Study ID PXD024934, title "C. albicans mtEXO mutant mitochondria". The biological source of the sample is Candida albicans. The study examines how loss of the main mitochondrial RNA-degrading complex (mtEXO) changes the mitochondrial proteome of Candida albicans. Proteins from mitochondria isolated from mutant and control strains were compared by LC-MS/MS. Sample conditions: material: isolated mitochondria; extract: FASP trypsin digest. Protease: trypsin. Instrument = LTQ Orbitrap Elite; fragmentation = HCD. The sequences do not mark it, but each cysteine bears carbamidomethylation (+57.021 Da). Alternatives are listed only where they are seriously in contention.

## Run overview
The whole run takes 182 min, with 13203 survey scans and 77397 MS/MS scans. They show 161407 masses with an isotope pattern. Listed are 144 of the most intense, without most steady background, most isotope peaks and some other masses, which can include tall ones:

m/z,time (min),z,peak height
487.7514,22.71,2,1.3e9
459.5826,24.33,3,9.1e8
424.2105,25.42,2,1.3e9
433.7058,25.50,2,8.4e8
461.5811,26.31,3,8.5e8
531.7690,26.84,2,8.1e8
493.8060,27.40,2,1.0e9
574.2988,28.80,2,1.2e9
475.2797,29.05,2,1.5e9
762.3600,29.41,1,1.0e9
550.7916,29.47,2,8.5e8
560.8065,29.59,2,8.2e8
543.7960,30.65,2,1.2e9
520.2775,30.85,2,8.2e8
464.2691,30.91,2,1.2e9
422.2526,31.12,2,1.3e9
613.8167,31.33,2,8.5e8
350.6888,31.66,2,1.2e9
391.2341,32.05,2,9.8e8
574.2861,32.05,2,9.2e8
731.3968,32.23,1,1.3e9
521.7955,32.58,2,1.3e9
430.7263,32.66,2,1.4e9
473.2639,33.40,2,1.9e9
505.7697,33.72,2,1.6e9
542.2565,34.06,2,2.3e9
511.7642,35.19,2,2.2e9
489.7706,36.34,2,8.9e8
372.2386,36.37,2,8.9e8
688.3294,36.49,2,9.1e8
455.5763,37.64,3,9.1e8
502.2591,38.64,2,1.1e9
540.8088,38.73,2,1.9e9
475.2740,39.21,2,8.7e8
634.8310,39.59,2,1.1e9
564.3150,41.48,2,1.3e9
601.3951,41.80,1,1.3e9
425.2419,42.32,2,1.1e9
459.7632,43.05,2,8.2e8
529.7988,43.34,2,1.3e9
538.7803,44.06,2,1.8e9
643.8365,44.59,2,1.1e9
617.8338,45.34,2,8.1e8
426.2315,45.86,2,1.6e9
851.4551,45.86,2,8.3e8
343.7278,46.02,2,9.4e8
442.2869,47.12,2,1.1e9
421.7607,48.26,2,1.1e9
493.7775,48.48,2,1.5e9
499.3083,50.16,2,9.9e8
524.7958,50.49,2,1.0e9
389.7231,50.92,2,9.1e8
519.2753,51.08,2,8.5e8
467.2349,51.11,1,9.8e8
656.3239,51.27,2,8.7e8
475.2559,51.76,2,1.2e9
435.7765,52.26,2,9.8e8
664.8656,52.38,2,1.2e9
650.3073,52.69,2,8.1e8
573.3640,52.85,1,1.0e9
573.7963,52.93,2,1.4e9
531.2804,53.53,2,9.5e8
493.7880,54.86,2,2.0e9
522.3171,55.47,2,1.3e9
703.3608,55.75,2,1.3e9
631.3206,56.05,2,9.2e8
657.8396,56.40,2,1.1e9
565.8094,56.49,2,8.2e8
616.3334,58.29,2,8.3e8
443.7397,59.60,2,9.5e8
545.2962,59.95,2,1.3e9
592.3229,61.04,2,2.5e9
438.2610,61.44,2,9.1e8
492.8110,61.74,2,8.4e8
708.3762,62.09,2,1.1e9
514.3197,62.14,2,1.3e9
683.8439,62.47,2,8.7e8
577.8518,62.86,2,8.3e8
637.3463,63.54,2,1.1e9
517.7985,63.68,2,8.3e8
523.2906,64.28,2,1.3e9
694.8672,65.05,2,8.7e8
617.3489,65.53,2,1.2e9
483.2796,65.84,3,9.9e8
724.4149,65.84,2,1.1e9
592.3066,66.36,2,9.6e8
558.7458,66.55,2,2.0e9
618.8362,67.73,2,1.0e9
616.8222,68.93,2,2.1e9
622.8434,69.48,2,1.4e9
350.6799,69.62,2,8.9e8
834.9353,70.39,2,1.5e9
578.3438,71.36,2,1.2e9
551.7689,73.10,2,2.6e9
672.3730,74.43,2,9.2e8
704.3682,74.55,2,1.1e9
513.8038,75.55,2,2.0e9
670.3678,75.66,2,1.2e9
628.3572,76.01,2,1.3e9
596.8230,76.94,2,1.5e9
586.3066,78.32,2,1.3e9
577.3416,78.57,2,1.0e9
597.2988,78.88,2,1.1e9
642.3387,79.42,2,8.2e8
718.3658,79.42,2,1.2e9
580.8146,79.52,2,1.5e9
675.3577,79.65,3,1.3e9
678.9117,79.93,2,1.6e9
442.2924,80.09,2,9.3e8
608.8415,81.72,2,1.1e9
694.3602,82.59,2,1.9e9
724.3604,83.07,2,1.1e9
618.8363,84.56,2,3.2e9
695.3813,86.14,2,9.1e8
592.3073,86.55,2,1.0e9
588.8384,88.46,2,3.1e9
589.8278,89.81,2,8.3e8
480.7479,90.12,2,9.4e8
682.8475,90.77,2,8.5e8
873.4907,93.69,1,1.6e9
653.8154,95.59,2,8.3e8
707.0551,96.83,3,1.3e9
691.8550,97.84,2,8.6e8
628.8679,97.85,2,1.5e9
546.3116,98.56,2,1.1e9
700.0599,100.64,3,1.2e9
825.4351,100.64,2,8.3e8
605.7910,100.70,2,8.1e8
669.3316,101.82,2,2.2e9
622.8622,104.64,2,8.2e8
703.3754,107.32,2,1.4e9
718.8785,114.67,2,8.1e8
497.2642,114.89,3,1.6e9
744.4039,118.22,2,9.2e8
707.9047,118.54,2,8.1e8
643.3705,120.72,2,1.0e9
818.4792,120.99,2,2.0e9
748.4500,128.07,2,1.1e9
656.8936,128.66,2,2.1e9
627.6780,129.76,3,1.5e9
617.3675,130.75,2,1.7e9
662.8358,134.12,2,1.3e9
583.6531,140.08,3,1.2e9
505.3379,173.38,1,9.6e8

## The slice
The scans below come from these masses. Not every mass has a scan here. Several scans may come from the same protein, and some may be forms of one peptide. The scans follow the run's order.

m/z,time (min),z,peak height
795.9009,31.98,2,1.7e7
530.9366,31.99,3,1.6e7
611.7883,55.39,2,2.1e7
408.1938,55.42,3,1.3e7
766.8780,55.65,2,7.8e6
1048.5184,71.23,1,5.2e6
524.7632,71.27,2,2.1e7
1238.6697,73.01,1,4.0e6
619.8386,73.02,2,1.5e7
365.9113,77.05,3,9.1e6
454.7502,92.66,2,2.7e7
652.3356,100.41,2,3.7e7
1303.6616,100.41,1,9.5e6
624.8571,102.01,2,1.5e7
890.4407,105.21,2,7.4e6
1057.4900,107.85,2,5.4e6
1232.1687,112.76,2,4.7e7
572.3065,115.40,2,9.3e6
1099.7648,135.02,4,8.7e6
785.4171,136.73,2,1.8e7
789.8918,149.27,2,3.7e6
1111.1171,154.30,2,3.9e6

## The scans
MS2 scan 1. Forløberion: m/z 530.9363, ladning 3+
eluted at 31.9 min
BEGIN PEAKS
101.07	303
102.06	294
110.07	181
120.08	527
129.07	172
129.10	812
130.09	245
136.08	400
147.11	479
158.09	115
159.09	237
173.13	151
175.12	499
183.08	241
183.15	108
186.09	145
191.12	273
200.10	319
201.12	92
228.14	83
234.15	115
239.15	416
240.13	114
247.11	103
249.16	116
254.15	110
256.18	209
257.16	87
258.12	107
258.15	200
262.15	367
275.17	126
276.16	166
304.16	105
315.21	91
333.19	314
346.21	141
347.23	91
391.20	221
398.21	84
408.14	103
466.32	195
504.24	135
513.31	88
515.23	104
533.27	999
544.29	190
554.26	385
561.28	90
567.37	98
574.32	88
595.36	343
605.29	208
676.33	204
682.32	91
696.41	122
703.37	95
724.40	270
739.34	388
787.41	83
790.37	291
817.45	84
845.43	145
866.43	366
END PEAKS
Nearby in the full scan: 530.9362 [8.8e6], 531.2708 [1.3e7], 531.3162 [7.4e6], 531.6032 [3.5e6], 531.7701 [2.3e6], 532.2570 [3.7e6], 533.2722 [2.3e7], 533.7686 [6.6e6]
Peptide matches:
  VRPLEEQGQYESR 99%
Ions assigned:
* 120.08 = b2-NH3++
* 175.12 = y1
* 239.15 = b2-NH3
* 136.08 = immonium Y
* 739.34 = y6
* 554.26 = y4
* 262.15 = y2
* 595.36 = b5
* 101.07 = immonium Q
* 102.06 = immonium E
* 724.40 = b6
* 391.20 = y3
* 256.18 = b2
* 466.32 = b4
* 696.41 = a6
* 158.09 = y1-NH3
* 567.37 = a5
* 682.32 = y5

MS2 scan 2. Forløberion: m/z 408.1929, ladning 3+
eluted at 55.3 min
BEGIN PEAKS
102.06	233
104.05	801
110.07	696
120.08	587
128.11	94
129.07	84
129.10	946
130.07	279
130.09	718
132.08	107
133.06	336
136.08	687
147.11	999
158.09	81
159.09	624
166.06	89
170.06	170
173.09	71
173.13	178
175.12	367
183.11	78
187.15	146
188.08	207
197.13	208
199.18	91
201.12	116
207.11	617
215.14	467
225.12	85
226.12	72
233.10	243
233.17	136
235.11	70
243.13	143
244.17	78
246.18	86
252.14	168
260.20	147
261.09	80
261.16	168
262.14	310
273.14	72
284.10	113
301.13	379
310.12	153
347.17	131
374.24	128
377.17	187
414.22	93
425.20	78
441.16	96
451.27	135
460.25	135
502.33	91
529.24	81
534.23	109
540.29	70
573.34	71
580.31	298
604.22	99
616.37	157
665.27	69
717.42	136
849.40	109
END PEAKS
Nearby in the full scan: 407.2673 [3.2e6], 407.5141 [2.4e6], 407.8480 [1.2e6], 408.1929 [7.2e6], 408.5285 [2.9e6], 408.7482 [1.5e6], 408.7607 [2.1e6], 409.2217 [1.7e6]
Peptide matches:
  MELGDHMYVK 99%
Ions assigned:
* 147.11 = y1
* 129.10 = y1-H2O
* 104.05 = immonium M
* 130.09 = y1-NH3
* 110.07 = immonium H
* 136.08 = immonium Y
* 233.10 = a2
* 102.06 = immonium E
* 310.12 = GDH internal
* 849.40 = y7
* 441.16 = GDHM internal
* 246.18 = y2
* 261.09 = b2
* 425.20 = y7++
* 540.29 = y4
* 665.27 = b6-H2O

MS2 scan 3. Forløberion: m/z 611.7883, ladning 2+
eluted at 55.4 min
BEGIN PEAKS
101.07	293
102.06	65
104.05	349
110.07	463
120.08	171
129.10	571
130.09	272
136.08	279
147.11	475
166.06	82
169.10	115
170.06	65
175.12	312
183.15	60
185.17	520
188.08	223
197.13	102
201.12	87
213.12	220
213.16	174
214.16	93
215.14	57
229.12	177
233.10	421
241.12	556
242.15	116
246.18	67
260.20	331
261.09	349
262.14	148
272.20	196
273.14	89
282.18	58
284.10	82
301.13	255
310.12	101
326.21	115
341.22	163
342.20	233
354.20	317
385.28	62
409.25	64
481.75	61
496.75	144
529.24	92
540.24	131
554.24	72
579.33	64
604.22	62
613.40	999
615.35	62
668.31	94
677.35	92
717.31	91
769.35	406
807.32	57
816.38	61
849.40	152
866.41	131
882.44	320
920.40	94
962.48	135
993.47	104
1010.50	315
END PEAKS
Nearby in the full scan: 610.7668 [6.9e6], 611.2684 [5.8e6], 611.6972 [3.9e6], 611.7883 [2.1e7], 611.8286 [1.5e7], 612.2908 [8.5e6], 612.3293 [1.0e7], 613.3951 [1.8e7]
The same neutral mass as scan 2, at another charge and at about the same time. Recurring here: scan 2's b2, y1, y2 and y7.
Peptide matches:
  MELGDHMYVK 99%
Ions assigned:
* 129.10 = y1-H2O
* 147.11 = y1
* 110.07 = immonium H
* 233.10 = a2
* 261.09 = b2
* 104.05 = immonium M
* 136.08 = immonium Y
* 130.09 = y1-NH3
* 849.40 = y7
* 962.48 = y8
* 310.12 = GDH internal
* 677.35 = y5
* 246.18 = y2
* 102.06 = immonium E
* 409.25 = y3
* 481.75 = y8++
Likely also present: VIQLTQSYDR/2 at m/z 611.83, with y1 175.12, b2 213.16, b3 341.22, y5 668.31, y6 769.35, y7 882.44, y8 1010.50

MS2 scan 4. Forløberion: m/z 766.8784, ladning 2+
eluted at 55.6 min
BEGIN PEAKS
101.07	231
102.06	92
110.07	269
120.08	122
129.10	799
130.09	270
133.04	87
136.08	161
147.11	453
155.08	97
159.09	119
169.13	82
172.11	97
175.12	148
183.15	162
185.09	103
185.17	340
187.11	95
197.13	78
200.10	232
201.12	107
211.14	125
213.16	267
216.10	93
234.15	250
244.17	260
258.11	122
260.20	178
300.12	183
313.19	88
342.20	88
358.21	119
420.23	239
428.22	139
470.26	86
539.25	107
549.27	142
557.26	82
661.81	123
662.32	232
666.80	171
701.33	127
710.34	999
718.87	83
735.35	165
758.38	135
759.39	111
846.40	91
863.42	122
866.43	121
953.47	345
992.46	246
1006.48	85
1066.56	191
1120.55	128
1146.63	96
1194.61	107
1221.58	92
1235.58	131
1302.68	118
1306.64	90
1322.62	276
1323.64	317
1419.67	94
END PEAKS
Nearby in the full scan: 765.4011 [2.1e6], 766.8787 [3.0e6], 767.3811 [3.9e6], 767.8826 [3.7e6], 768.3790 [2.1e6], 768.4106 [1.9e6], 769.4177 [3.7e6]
Peptide matches:
  IPSDKEQWECLK 99%
Ions assigned:
* 710.34 = y11++
* 129.10 = y1-H2O
* 147.11 = y1
* 1322.62 = y10
* 130.09 = y1-NH3
* 992.46 = y7
* 420.23 = y3
* 101.07 = immonium Q
* 300.12 = PSD internal
* 260.20 = y2
* 735.35 = y5
* 183.15 = a2
* 549.27 = y4
* 428.22 = PSDK internal
* 1235.58 = y9
* 1120.55 = y8
* 701.33 = y11-H2O++
* 211.14 = b2
* 661.81 = y10++
* 863.42 = y6
* 159.09 = immonium W
* 1419.67 = y11
* 102.06 = immonium E
* 133.04 = immonium C(cam)
* 557.26 = PSDKE internal
Likely also present: QALSQDQLEYNPK/2 at m/z 767.38, with b2 200.10, y2 244.17, b3 313.19, y3 358.21, y8 1006.48, y10 1221.58

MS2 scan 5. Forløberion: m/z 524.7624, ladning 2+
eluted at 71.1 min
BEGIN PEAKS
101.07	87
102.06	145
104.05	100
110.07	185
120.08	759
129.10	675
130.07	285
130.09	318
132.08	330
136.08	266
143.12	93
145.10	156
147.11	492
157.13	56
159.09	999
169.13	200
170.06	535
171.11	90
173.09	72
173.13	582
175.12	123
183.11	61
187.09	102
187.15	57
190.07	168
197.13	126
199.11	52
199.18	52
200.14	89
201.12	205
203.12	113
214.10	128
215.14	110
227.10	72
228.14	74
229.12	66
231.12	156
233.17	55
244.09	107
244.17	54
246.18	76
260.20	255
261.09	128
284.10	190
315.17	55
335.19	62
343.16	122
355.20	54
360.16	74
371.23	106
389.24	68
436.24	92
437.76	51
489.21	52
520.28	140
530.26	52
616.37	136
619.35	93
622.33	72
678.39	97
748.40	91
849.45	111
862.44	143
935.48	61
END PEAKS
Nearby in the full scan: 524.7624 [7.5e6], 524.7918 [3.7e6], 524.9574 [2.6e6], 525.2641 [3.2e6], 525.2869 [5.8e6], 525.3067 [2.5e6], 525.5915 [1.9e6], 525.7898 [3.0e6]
Peptide matches:
  WNEVMEIK 99%
Ions assigned:
* 159.09 = immonium W
* 129.10 = y1-H2O
* 147.11 = y1
* 130.09 = y1-NH3
* 260.20 = y2
* 284.10 = b2-NH3
* 102.06 = immonium E
* 862.44 = y7
* 520.28 = y4
* 343.16 = NEV internal
* 371.23 = y3-H2O
* 104.05 = immonium M
* 619.35 = y5
* 748.40 = y6
* 360.16 = EVM internal
* 389.24 = y3
* 489.21 = EVME internal
Likely also present: SINLWTSTK/2 at m/z 525.29, with b2 201.12, b3 315.17, y3 335.19, y4 436.24, y5 622.33, y7 849.45

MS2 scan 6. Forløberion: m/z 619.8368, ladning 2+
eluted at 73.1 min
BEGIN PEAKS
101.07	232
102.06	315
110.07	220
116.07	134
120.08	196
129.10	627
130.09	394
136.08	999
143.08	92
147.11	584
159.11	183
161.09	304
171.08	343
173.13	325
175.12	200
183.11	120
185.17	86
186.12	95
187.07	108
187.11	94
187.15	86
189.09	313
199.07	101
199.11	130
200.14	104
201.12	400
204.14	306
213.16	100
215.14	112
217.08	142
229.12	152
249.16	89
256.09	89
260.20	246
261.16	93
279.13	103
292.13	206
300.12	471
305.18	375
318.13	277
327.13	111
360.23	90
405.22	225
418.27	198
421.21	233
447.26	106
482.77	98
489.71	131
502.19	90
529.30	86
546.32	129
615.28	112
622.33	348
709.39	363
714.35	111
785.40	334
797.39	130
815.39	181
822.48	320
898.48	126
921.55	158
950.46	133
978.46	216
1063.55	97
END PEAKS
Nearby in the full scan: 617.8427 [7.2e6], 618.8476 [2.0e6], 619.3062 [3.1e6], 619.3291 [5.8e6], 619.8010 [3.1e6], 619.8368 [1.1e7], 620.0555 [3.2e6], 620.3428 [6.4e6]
Peptide matches:
  TSEVLYQITGK 99%
Ions assigned:
* 136.08 = immonium Y
* 129.10 = y1-H2O
* 147.11 = y1
* 300.12 = b3-H2O
* 201.12 = EV-CO internal
* 130.09 = y1-NH3
* 305.18 = y3
* 709.39 = y6
* 171.08 = b2-H2O
* 822.48 = y7
* 102.06 = immonium E
* 189.09 = b2
* 204.14 = y2
* 161.09 = a2
* 318.13 = b3
* 101.07 = immonium Q
* 405.22 = LYQ internal
* 292.13 = YQ internal
* 418.27 = y4
* 921.55 = y8
* 229.12 = EV internal
* 217.08 = SE internal
* 546.32 = y5
* 215.14 = IT internal
* 199.07 = SE-H2O internal
* 213.16 = VL internal
* 186.12 = y2-H2O
* 187.11 = y2-NH3
* 187.15 = IT-CO internal
* 185.17 = VL-CO internal
* 529.30 = y5-NH3

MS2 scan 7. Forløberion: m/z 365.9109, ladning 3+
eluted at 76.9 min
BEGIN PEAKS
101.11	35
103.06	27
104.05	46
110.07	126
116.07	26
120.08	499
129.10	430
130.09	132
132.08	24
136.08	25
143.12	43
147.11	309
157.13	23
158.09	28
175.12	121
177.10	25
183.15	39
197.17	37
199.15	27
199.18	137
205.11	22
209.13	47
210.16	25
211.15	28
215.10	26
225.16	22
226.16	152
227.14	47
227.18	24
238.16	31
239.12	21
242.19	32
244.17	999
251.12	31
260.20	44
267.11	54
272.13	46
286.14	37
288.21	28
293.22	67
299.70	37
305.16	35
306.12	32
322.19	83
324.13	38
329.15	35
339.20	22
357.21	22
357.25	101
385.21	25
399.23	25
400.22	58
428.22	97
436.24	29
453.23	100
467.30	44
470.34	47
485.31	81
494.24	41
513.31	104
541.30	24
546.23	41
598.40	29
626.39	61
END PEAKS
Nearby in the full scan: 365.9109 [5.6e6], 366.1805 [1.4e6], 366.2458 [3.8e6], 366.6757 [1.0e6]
Peptide matches:
  IKVDGILIPK 98%
Ions assigned:
* 244.17 = y2
* 129.10 = y1-H2O
* 147.11 = y1
* 226.16 = y2-H2O
* 130.09 = y1-NH3
* 513.31 = b5
* 357.25 = y3
* 485.31 = a5
* 626.39 = b6
* 400.22 = KVDG internal
* 227.14 = y2-NH3
* 470.34 = y4
* 272.13 = VDG internal
* 286.14 = DGI internal
* 101.11 = immonium K
* 242.19 = b2
* 598.40 = a6
* 385.21 = VDGI internal
* 399.23 = DGIL internal
* 225.16 = b2-NH3

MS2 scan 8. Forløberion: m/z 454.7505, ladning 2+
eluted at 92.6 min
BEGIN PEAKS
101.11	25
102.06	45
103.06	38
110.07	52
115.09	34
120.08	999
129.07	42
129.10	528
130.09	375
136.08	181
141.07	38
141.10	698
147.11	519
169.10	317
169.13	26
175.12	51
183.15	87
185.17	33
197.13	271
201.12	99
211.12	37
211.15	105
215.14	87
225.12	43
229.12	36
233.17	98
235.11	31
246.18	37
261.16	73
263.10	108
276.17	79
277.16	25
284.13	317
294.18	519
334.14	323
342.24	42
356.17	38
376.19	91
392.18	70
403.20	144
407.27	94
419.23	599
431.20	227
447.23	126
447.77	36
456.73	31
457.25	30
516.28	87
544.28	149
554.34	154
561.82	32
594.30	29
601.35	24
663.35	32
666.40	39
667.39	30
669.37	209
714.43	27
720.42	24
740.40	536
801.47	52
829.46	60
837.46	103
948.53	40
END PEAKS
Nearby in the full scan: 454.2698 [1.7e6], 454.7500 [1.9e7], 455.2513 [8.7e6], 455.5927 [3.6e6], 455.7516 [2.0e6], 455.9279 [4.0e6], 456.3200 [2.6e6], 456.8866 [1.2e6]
Peptide matches:
  APADFLFK 99%
Ions assigned:
* 120.08 = immonium F
* 141.10 = a2
* 419.23 = y7++
* 740.40 = y6
* 129.10 = y1-H2O
* 147.11 = y1
* 294.18 = y2
* 130.09 = y1-NH3
* 334.14 = ADF internal
* 169.10 = b2
* 284.13 = PAD internal
* 431.20 = PADF internal
* 669.37 = y5
* 554.34 = y4
* 544.28 = PADFL internal
* 447.23 = ADFL internal
* 263.10 = DF internal
* 837.46 = y7
* 233.17 = FL-CO internal
* 407.27 = y3
* 376.19 = DFL internal
* 276.17 = y2-H2O
* 261.16 = FL internal
* 235.11 = DF-CO internal
* 101.11 = immonium K
* 277.16 = y2-NH3

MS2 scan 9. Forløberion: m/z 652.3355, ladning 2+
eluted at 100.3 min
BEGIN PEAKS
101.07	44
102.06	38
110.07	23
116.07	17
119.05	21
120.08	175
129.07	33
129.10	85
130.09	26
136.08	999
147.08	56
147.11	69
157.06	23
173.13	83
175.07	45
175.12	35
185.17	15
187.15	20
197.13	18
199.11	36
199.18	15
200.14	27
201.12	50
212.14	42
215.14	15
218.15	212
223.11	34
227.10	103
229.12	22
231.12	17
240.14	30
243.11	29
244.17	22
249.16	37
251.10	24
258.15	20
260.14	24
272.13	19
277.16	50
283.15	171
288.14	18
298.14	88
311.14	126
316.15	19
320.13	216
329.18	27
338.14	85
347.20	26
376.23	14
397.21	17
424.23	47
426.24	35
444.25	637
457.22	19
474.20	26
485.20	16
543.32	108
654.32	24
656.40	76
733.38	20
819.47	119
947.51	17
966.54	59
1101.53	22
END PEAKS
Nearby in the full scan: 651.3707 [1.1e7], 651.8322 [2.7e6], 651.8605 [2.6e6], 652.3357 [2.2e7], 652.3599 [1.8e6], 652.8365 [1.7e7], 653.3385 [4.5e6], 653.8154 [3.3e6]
Peptide matches:
  SSYFYLVPEAK 99%
Ions assigned:
* 136.08 = immonium Y
* 444.25 = y4
* 320.13 = b3-H2O
* 218.15 = y2
* 120.08 = immonium F
* 283.15 = YF-CO internal
* 311.14 = YF internal
* 819.47 = y7
* 543.32 = y5
* 227.10 = PE internal
* 298.14 = PEA internal
* 338.14 = b3
* 129.10 = y1-H2O
* 656.40 = y6
* 147.11 = y1
* 966.54 = y8
* 147.08 = a2
* 201.12 = y2-NH3
* 277.16 = YL internal
* 424.23 = FYL internal
* 175.07 = b2
* 102.06 = immonium E
* 249.16 = YL-CO internal
* 199.11 = PE-CO internal
* 426.24 = y4-H2O
* 223.11 = SY-CO internal
* 329.18 = y3-H2O
* 200.14 = y2-H2O
* 347.20 = y3
* 474.20 = YFY internal
* 130.09 = y1-NH3
* 251.10 = SY internal
* 157.06 = b2-H2O
* 197.13 = VP internal
* 397.21 = VPEA internal
* 485.20 = b4
* 376.23 = YLV internal

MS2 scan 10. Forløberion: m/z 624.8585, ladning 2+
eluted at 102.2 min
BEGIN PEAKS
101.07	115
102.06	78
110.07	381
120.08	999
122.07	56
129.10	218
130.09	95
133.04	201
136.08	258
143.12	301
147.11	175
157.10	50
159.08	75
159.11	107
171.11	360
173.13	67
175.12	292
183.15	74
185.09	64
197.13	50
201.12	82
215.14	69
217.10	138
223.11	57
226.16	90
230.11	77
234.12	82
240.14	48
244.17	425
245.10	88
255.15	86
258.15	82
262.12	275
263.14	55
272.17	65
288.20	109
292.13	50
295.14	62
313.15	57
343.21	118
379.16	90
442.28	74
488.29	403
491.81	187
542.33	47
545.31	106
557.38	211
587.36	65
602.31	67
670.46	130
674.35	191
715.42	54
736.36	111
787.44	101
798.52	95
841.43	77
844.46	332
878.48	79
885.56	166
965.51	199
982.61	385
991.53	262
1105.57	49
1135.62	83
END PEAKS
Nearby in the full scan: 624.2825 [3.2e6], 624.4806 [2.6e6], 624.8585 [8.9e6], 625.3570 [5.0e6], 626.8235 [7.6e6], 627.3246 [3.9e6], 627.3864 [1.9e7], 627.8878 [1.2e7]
Peptide matches:
  IGISYQVPFPK 99%
Ions assigned:
* 120.08 = immonium F
* 244.17 = y2
* 488.29 = y4
* 171.11 = b2
* 143.12 = a2
* 136.08 = immonium Y
* 129.10 = y1-H2O
* 965.51 = y8
* 147.11 = y1
* 101.07 = immonium Q
* 130.09 = y1-NH3
* 379.16 = SYQ internal
* 226.16 = y2-H2O
* 1135.62 = y10
* 258.15 = GIS internal
* 878.48 = y7
* 587.36 = y5
* 715.42 = y6
* 240.14 = GIS-H2O internal

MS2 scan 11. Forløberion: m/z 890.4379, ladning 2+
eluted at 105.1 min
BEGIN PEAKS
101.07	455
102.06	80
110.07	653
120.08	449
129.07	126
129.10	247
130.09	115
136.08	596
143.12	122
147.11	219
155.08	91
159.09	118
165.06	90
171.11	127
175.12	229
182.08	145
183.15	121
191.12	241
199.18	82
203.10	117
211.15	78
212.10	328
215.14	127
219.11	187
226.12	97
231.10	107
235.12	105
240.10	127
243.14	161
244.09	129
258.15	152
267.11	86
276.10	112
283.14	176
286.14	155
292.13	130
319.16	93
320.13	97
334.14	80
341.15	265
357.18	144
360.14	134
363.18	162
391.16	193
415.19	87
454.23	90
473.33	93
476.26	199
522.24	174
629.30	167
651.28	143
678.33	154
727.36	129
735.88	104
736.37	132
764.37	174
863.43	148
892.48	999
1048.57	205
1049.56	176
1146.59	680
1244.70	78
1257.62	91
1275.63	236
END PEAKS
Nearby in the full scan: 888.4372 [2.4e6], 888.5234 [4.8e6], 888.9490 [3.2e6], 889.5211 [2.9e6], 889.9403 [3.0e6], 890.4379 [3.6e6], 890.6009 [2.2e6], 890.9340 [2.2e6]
Peptide matches:
  AFDGIEPSVVLECSGAK selected as M+1 99%
Ions assigned:
* 1146.59 = y11
* 120.08 = immonium F
* 129.10 = y1-H2O
* 191.12 = a2
* 1275.63 = y12
* 147.11 = y1
* 391.16 = b4
* 219.11 = b2
* 522.24 = y5
* 764.37 = y7
* 286.14 = DGI internal
* 258.15 = y3-NH3
* 863.43 = y8
* 651.28 = y6
* 130.09 = y1-NH3
* 320.13 = FDG internal
* 1257.62 = y12-H2O
* 102.06 = immonium E
* 334.14 = b3

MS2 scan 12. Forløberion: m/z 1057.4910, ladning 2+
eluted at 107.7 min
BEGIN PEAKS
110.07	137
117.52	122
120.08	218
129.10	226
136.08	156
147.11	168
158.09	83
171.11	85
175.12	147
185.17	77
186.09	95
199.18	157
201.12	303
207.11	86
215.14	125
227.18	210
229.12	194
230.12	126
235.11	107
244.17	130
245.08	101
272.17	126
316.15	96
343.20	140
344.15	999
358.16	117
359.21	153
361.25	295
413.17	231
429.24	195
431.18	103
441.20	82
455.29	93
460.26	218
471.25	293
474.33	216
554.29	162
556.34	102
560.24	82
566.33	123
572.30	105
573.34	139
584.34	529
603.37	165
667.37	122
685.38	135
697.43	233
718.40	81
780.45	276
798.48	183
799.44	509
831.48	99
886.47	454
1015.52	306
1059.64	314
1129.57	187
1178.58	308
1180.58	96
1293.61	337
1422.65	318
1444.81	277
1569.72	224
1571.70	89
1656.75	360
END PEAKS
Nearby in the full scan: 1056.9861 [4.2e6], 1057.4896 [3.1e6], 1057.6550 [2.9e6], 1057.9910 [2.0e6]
Peptide matches:
  IDDISFEDYESPEITSPR selected as M+1 99%
Ions assigned:
* 344.15 = b3
* 799.44 = y7
* 886.47 = y8
* 1656.75 = y14
* 1293.61 = y11
* 1422.65 = y12
* 1178.58 = y10
* 1015.52 = y9
* 201.12 = a2
* 1569.72 = y13
* 460.26 = y4
* 120.08 = immonium F
* 229.12 = b2
* 136.08 = immonium Y
* 359.21 = y3
* 175.12 = y1
* 573.34 = y5
* 272.17 = y2
* 215.14 = IT internal
* 235.11 = SF internal
* 431.18 = DDIS internal
* 245.08 = ED internal
* 316.15 = a3
* 207.11 = SF-CO internal
* 158.09 = y1-NH3

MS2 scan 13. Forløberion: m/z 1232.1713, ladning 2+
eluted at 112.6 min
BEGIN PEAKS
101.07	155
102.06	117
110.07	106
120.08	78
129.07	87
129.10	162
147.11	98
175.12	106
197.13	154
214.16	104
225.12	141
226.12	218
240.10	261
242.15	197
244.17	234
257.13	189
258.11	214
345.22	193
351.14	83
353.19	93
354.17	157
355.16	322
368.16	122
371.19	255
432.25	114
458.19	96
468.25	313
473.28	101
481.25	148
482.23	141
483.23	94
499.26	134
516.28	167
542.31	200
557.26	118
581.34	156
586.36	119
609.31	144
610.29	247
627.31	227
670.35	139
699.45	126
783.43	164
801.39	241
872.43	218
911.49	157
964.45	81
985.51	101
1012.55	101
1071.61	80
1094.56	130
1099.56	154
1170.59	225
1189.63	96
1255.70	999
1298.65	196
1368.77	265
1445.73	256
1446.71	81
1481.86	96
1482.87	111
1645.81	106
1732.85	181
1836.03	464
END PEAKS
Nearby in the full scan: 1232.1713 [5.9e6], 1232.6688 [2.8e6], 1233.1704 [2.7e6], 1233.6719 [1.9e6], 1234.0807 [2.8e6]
Peptide matches: unknown
Part of the spectrum fits: QLEQQPQEIIPSGSEVLLQTPK/2 at m/z 1231.67, with y1 147.11, b2 242.15, y2 244.17, y3 345.22, b3 371.19, b5 627.31, y10 1071.61, y13 1368.77, y14 1481.86

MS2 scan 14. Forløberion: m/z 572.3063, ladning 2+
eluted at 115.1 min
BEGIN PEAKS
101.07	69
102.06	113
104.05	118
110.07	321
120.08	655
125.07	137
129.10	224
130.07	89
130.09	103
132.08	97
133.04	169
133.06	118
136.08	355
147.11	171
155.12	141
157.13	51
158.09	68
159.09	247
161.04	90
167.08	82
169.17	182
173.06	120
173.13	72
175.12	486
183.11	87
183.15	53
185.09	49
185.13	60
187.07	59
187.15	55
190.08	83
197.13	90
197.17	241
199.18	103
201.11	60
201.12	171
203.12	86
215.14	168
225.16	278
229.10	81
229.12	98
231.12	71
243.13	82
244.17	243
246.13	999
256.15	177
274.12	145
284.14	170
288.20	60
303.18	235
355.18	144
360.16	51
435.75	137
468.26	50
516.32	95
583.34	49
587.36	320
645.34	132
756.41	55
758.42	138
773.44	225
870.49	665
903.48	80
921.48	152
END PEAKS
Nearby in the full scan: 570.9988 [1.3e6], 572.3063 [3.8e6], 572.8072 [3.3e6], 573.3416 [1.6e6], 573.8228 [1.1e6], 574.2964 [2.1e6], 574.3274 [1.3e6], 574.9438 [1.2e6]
Peptide matches:
  CLPWAIIDR 99%
Ions assigned:
* 246.13 = a2
* 870.49 = y7
* 175.12 = y1
* 587.36 = y5
* 159.09 = immonium W
* 773.44 = y6
* 133.04 = a1
* 274.12 = b2
* 355.18 = PWA internal
* 435.75 = y7++
* 516.32 = y4
* 158.09 = y1-NH3
* 756.41 = y6-NH3
* 468.26 = LPWA internal

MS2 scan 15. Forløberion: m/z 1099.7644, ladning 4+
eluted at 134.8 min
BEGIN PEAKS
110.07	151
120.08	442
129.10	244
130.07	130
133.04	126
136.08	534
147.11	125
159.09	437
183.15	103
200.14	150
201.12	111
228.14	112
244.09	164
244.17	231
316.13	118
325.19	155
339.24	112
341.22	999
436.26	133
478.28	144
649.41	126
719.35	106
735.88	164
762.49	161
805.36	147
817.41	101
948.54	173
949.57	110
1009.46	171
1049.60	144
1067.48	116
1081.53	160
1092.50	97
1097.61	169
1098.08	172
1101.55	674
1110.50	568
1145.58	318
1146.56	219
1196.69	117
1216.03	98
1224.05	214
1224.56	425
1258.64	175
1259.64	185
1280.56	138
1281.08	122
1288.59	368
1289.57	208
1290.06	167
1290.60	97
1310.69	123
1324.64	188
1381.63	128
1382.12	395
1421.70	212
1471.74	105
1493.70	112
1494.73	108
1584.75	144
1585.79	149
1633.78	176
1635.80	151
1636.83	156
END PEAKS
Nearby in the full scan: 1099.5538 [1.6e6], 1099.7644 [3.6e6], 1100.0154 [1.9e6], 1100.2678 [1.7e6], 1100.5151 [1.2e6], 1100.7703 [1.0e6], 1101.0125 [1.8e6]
Peptide matches:
  KPLNPVLGETFNCYWENISDDCSAYYISEQVSHHPPK selected as M+1 95%
Ions assigned:
* 341.22 = y3
* 1110.50 = y19++
* 136.08 = immonium Y
* 120.08 = immonium F
* 159.09 = immonium W
* 1288.59 = y22++
* 1145.58 = y10
* 129.10 = y1-H2O
* 244.17 = y2
* 1224.05 = y21++
* 1421.70 = y12
* 1259.64 = y11 iso1
* 1633.78 = b14
* 1258.64 = y11
* 948.54 = b9
* 1009.46 = y17++
* 244.09 = EN internal
* 735.88 = b13++
* 762.49 = b7
* 325.19 = PLN internal
* 110.07 = immonium H
* 200.14 = LN-CO internal
* 478.28 = y4
* 1049.60 = b10
* 436.26 = b4-NH3
* 1381.63 = y23++
* 649.41 = b6
* 133.04 = immonium C(cam)
* 147.11 = y1
* 1310.69 = b12
* 316.13 = WE internal
* 1196.69 = b11
* 339.24 = b3
* 228.14 = LN internal
* 201.12 = IS internal
* 817.41 = b14++

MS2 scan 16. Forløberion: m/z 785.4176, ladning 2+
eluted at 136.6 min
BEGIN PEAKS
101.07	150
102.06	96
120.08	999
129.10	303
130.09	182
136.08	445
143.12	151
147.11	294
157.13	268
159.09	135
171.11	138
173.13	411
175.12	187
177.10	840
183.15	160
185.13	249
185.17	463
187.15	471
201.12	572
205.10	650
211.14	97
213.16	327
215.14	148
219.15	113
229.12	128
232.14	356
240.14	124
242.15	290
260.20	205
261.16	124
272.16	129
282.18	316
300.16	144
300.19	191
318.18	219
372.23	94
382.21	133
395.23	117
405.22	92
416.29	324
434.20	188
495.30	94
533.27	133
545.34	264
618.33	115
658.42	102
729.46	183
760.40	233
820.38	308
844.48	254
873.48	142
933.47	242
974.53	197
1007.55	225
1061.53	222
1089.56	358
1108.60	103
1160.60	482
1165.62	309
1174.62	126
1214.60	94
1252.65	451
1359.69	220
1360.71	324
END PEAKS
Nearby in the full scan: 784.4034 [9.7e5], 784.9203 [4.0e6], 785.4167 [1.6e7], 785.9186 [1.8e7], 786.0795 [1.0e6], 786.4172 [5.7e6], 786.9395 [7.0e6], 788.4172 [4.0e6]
Peptide matches:
  GFISGTYDAIEGVIK 99%
Ions assigned:
* 120.08 = immonium F
* 177.10 = a2
* 205.10 = b2
* 1252.65 = y12
* 136.08 = immonium Y
* 416.29 = y4
* 1165.62 = y11
* 129.10 = y1-H2O
* 147.11 = y1
* 545.34 = y5
* 844.48 = y8
* 1007.55 = y9
* 318.18 = b3
* 260.20 = y2
* 729.46 = y7
* 130.09 = y1-NH3
* 300.16 = DAI internal
* 1108.60 = y10
* 658.42 = y6
* 102.06 = immonium E
* 405.22 = b4

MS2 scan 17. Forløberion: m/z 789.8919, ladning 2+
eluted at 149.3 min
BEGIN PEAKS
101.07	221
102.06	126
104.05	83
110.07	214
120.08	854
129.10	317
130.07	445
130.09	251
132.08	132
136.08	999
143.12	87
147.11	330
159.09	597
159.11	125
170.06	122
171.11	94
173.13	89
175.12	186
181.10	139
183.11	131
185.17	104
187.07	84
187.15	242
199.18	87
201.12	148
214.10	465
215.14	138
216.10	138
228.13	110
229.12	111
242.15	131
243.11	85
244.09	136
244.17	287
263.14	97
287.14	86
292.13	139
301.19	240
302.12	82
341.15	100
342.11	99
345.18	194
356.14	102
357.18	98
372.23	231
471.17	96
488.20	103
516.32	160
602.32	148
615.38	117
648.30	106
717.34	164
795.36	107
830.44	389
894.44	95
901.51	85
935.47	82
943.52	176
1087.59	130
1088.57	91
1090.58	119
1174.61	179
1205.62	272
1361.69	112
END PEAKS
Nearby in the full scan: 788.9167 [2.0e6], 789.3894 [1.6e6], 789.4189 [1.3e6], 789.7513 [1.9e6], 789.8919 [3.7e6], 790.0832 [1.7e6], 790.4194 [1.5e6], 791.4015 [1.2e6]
Peptide matches:
  WWDFILDTEAGPK selected as M+1 99%
Ions assigned:
* 120.08 = immonium F
* 159.09 = immonium W
* 830.44 = y8
* 147.11 = y1
* 129.10 = y1-H2O
* 244.17 = y2
* 1205.62 = y11
* 130.09 = y1-NH3
* 301.19 = y3
* 372.23 = y4
* 345.18 = a2
* 943.52 = y9
* 717.34 = y7
* 602.32 = y6
* 102.06 = immonium E
* 1090.58 = y10
* 488.20 = b3

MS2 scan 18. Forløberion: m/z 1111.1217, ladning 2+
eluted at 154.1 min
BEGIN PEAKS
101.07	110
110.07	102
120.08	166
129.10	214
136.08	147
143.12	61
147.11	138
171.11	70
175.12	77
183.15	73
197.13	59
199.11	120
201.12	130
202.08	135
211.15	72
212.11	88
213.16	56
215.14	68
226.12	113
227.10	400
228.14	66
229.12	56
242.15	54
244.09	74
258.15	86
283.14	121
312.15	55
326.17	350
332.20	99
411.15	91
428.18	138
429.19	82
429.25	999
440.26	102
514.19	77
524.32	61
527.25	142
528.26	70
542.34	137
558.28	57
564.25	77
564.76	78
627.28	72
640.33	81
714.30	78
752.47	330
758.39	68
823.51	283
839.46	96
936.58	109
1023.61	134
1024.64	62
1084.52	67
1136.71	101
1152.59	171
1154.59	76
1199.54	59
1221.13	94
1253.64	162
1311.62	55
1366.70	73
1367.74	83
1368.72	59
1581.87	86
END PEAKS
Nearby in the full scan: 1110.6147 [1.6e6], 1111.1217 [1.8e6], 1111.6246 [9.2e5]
Peptide matches:
  SNPEVLTDEVLSIAPILPGQK selected as M+1 99%
Ions assigned:
* 429.25 = y4
* 326.17 = PEV internal
* 752.47 = y7
* 823.51 = y8
* 129.10 = y1-H2O
* 527.25 = b5
* 147.11 = y1
* 428.18 = b4
* 542.34 = y5
* 202.08 = b2
* 1023.61 = y10
* 283.14 = PGQ internal
* 101.07 = immonium Q
* 936.58 = y9
* 1136.71 = y11
* 332.20 = y3
* 411.15 = b4-NH3
* 258.15 = y2-NH3
* 640.33 = b6
* 1084.52 = b10

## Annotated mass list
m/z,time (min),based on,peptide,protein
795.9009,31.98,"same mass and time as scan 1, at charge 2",VRPLEEQGQYESR,OBPA
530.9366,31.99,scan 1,VRPLEEQGQYESR,OBPA
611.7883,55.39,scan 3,MELGDHMYVK,OBPA
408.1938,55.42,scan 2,MELGDHMYVK,OBPA
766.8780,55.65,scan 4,IPSDKEQWECLK,ERG25
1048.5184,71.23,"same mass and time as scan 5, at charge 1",WNEVMEIK,OBPA
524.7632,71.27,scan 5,WNEVMEIK,OBPA
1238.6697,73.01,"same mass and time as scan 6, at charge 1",TSEVLYQITGK,OBPA
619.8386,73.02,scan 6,TSEVLYQITGK,OBPA
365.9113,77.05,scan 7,IKVDGILIPK,OBPA
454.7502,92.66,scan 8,APADFLFK,XYL2
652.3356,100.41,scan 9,SSYFYLVPEAK,OBPA
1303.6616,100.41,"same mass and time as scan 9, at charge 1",SSYFYLVPEAK,OBPA
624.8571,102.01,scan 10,IGISYQVPFPK,ERG25
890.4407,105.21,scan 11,AFDGIEPSVVLECSGAK selected as M+1,XYL2
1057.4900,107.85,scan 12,IDDISFEDYESPEITSPR selected as M+1,XYL2
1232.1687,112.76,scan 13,unlabelled,-
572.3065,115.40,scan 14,CLPWAIIDR,ERG25
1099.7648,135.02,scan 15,KPLNPVLGETFNCYWENISDDCSAYYISEQVSHHPPK selected as M+1,OBPA
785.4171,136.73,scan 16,GFISGTYDAIEGVIK,OBPA
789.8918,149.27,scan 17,WWDFILDTEAGPK selected as M+1,ERG25
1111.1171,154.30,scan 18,SNPEVLTDEVLSIAPILPGQK selected as M+1,OBPA

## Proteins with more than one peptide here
- Scans 1, 2, 3, 5, 6, 7, 9, 15, 16 and 18: 9 peptides of Oxysterol-binding protein-like protein OBPa (OBPA, Q9UW25). These scans cover residues 124-181, 228-237, 253-267, 271-289, 312-324 and 397-417 of its 433 residues.
- Scans 4, 10, 14 and 17: 4 peptides of C-4 methylsterol oxidase (ERG25, O59933). These scans cover residues 70-78, 92-103, 127-137 and 275-287 of its 308 residues.
- Scans 8, 11 and 12: 3 peptides of L-iditol 2-dehydrogenase (XYL2, A0A1D8PUB4). These scans cover residues 11-28, 137-144 and 236-252 of its 360 residues.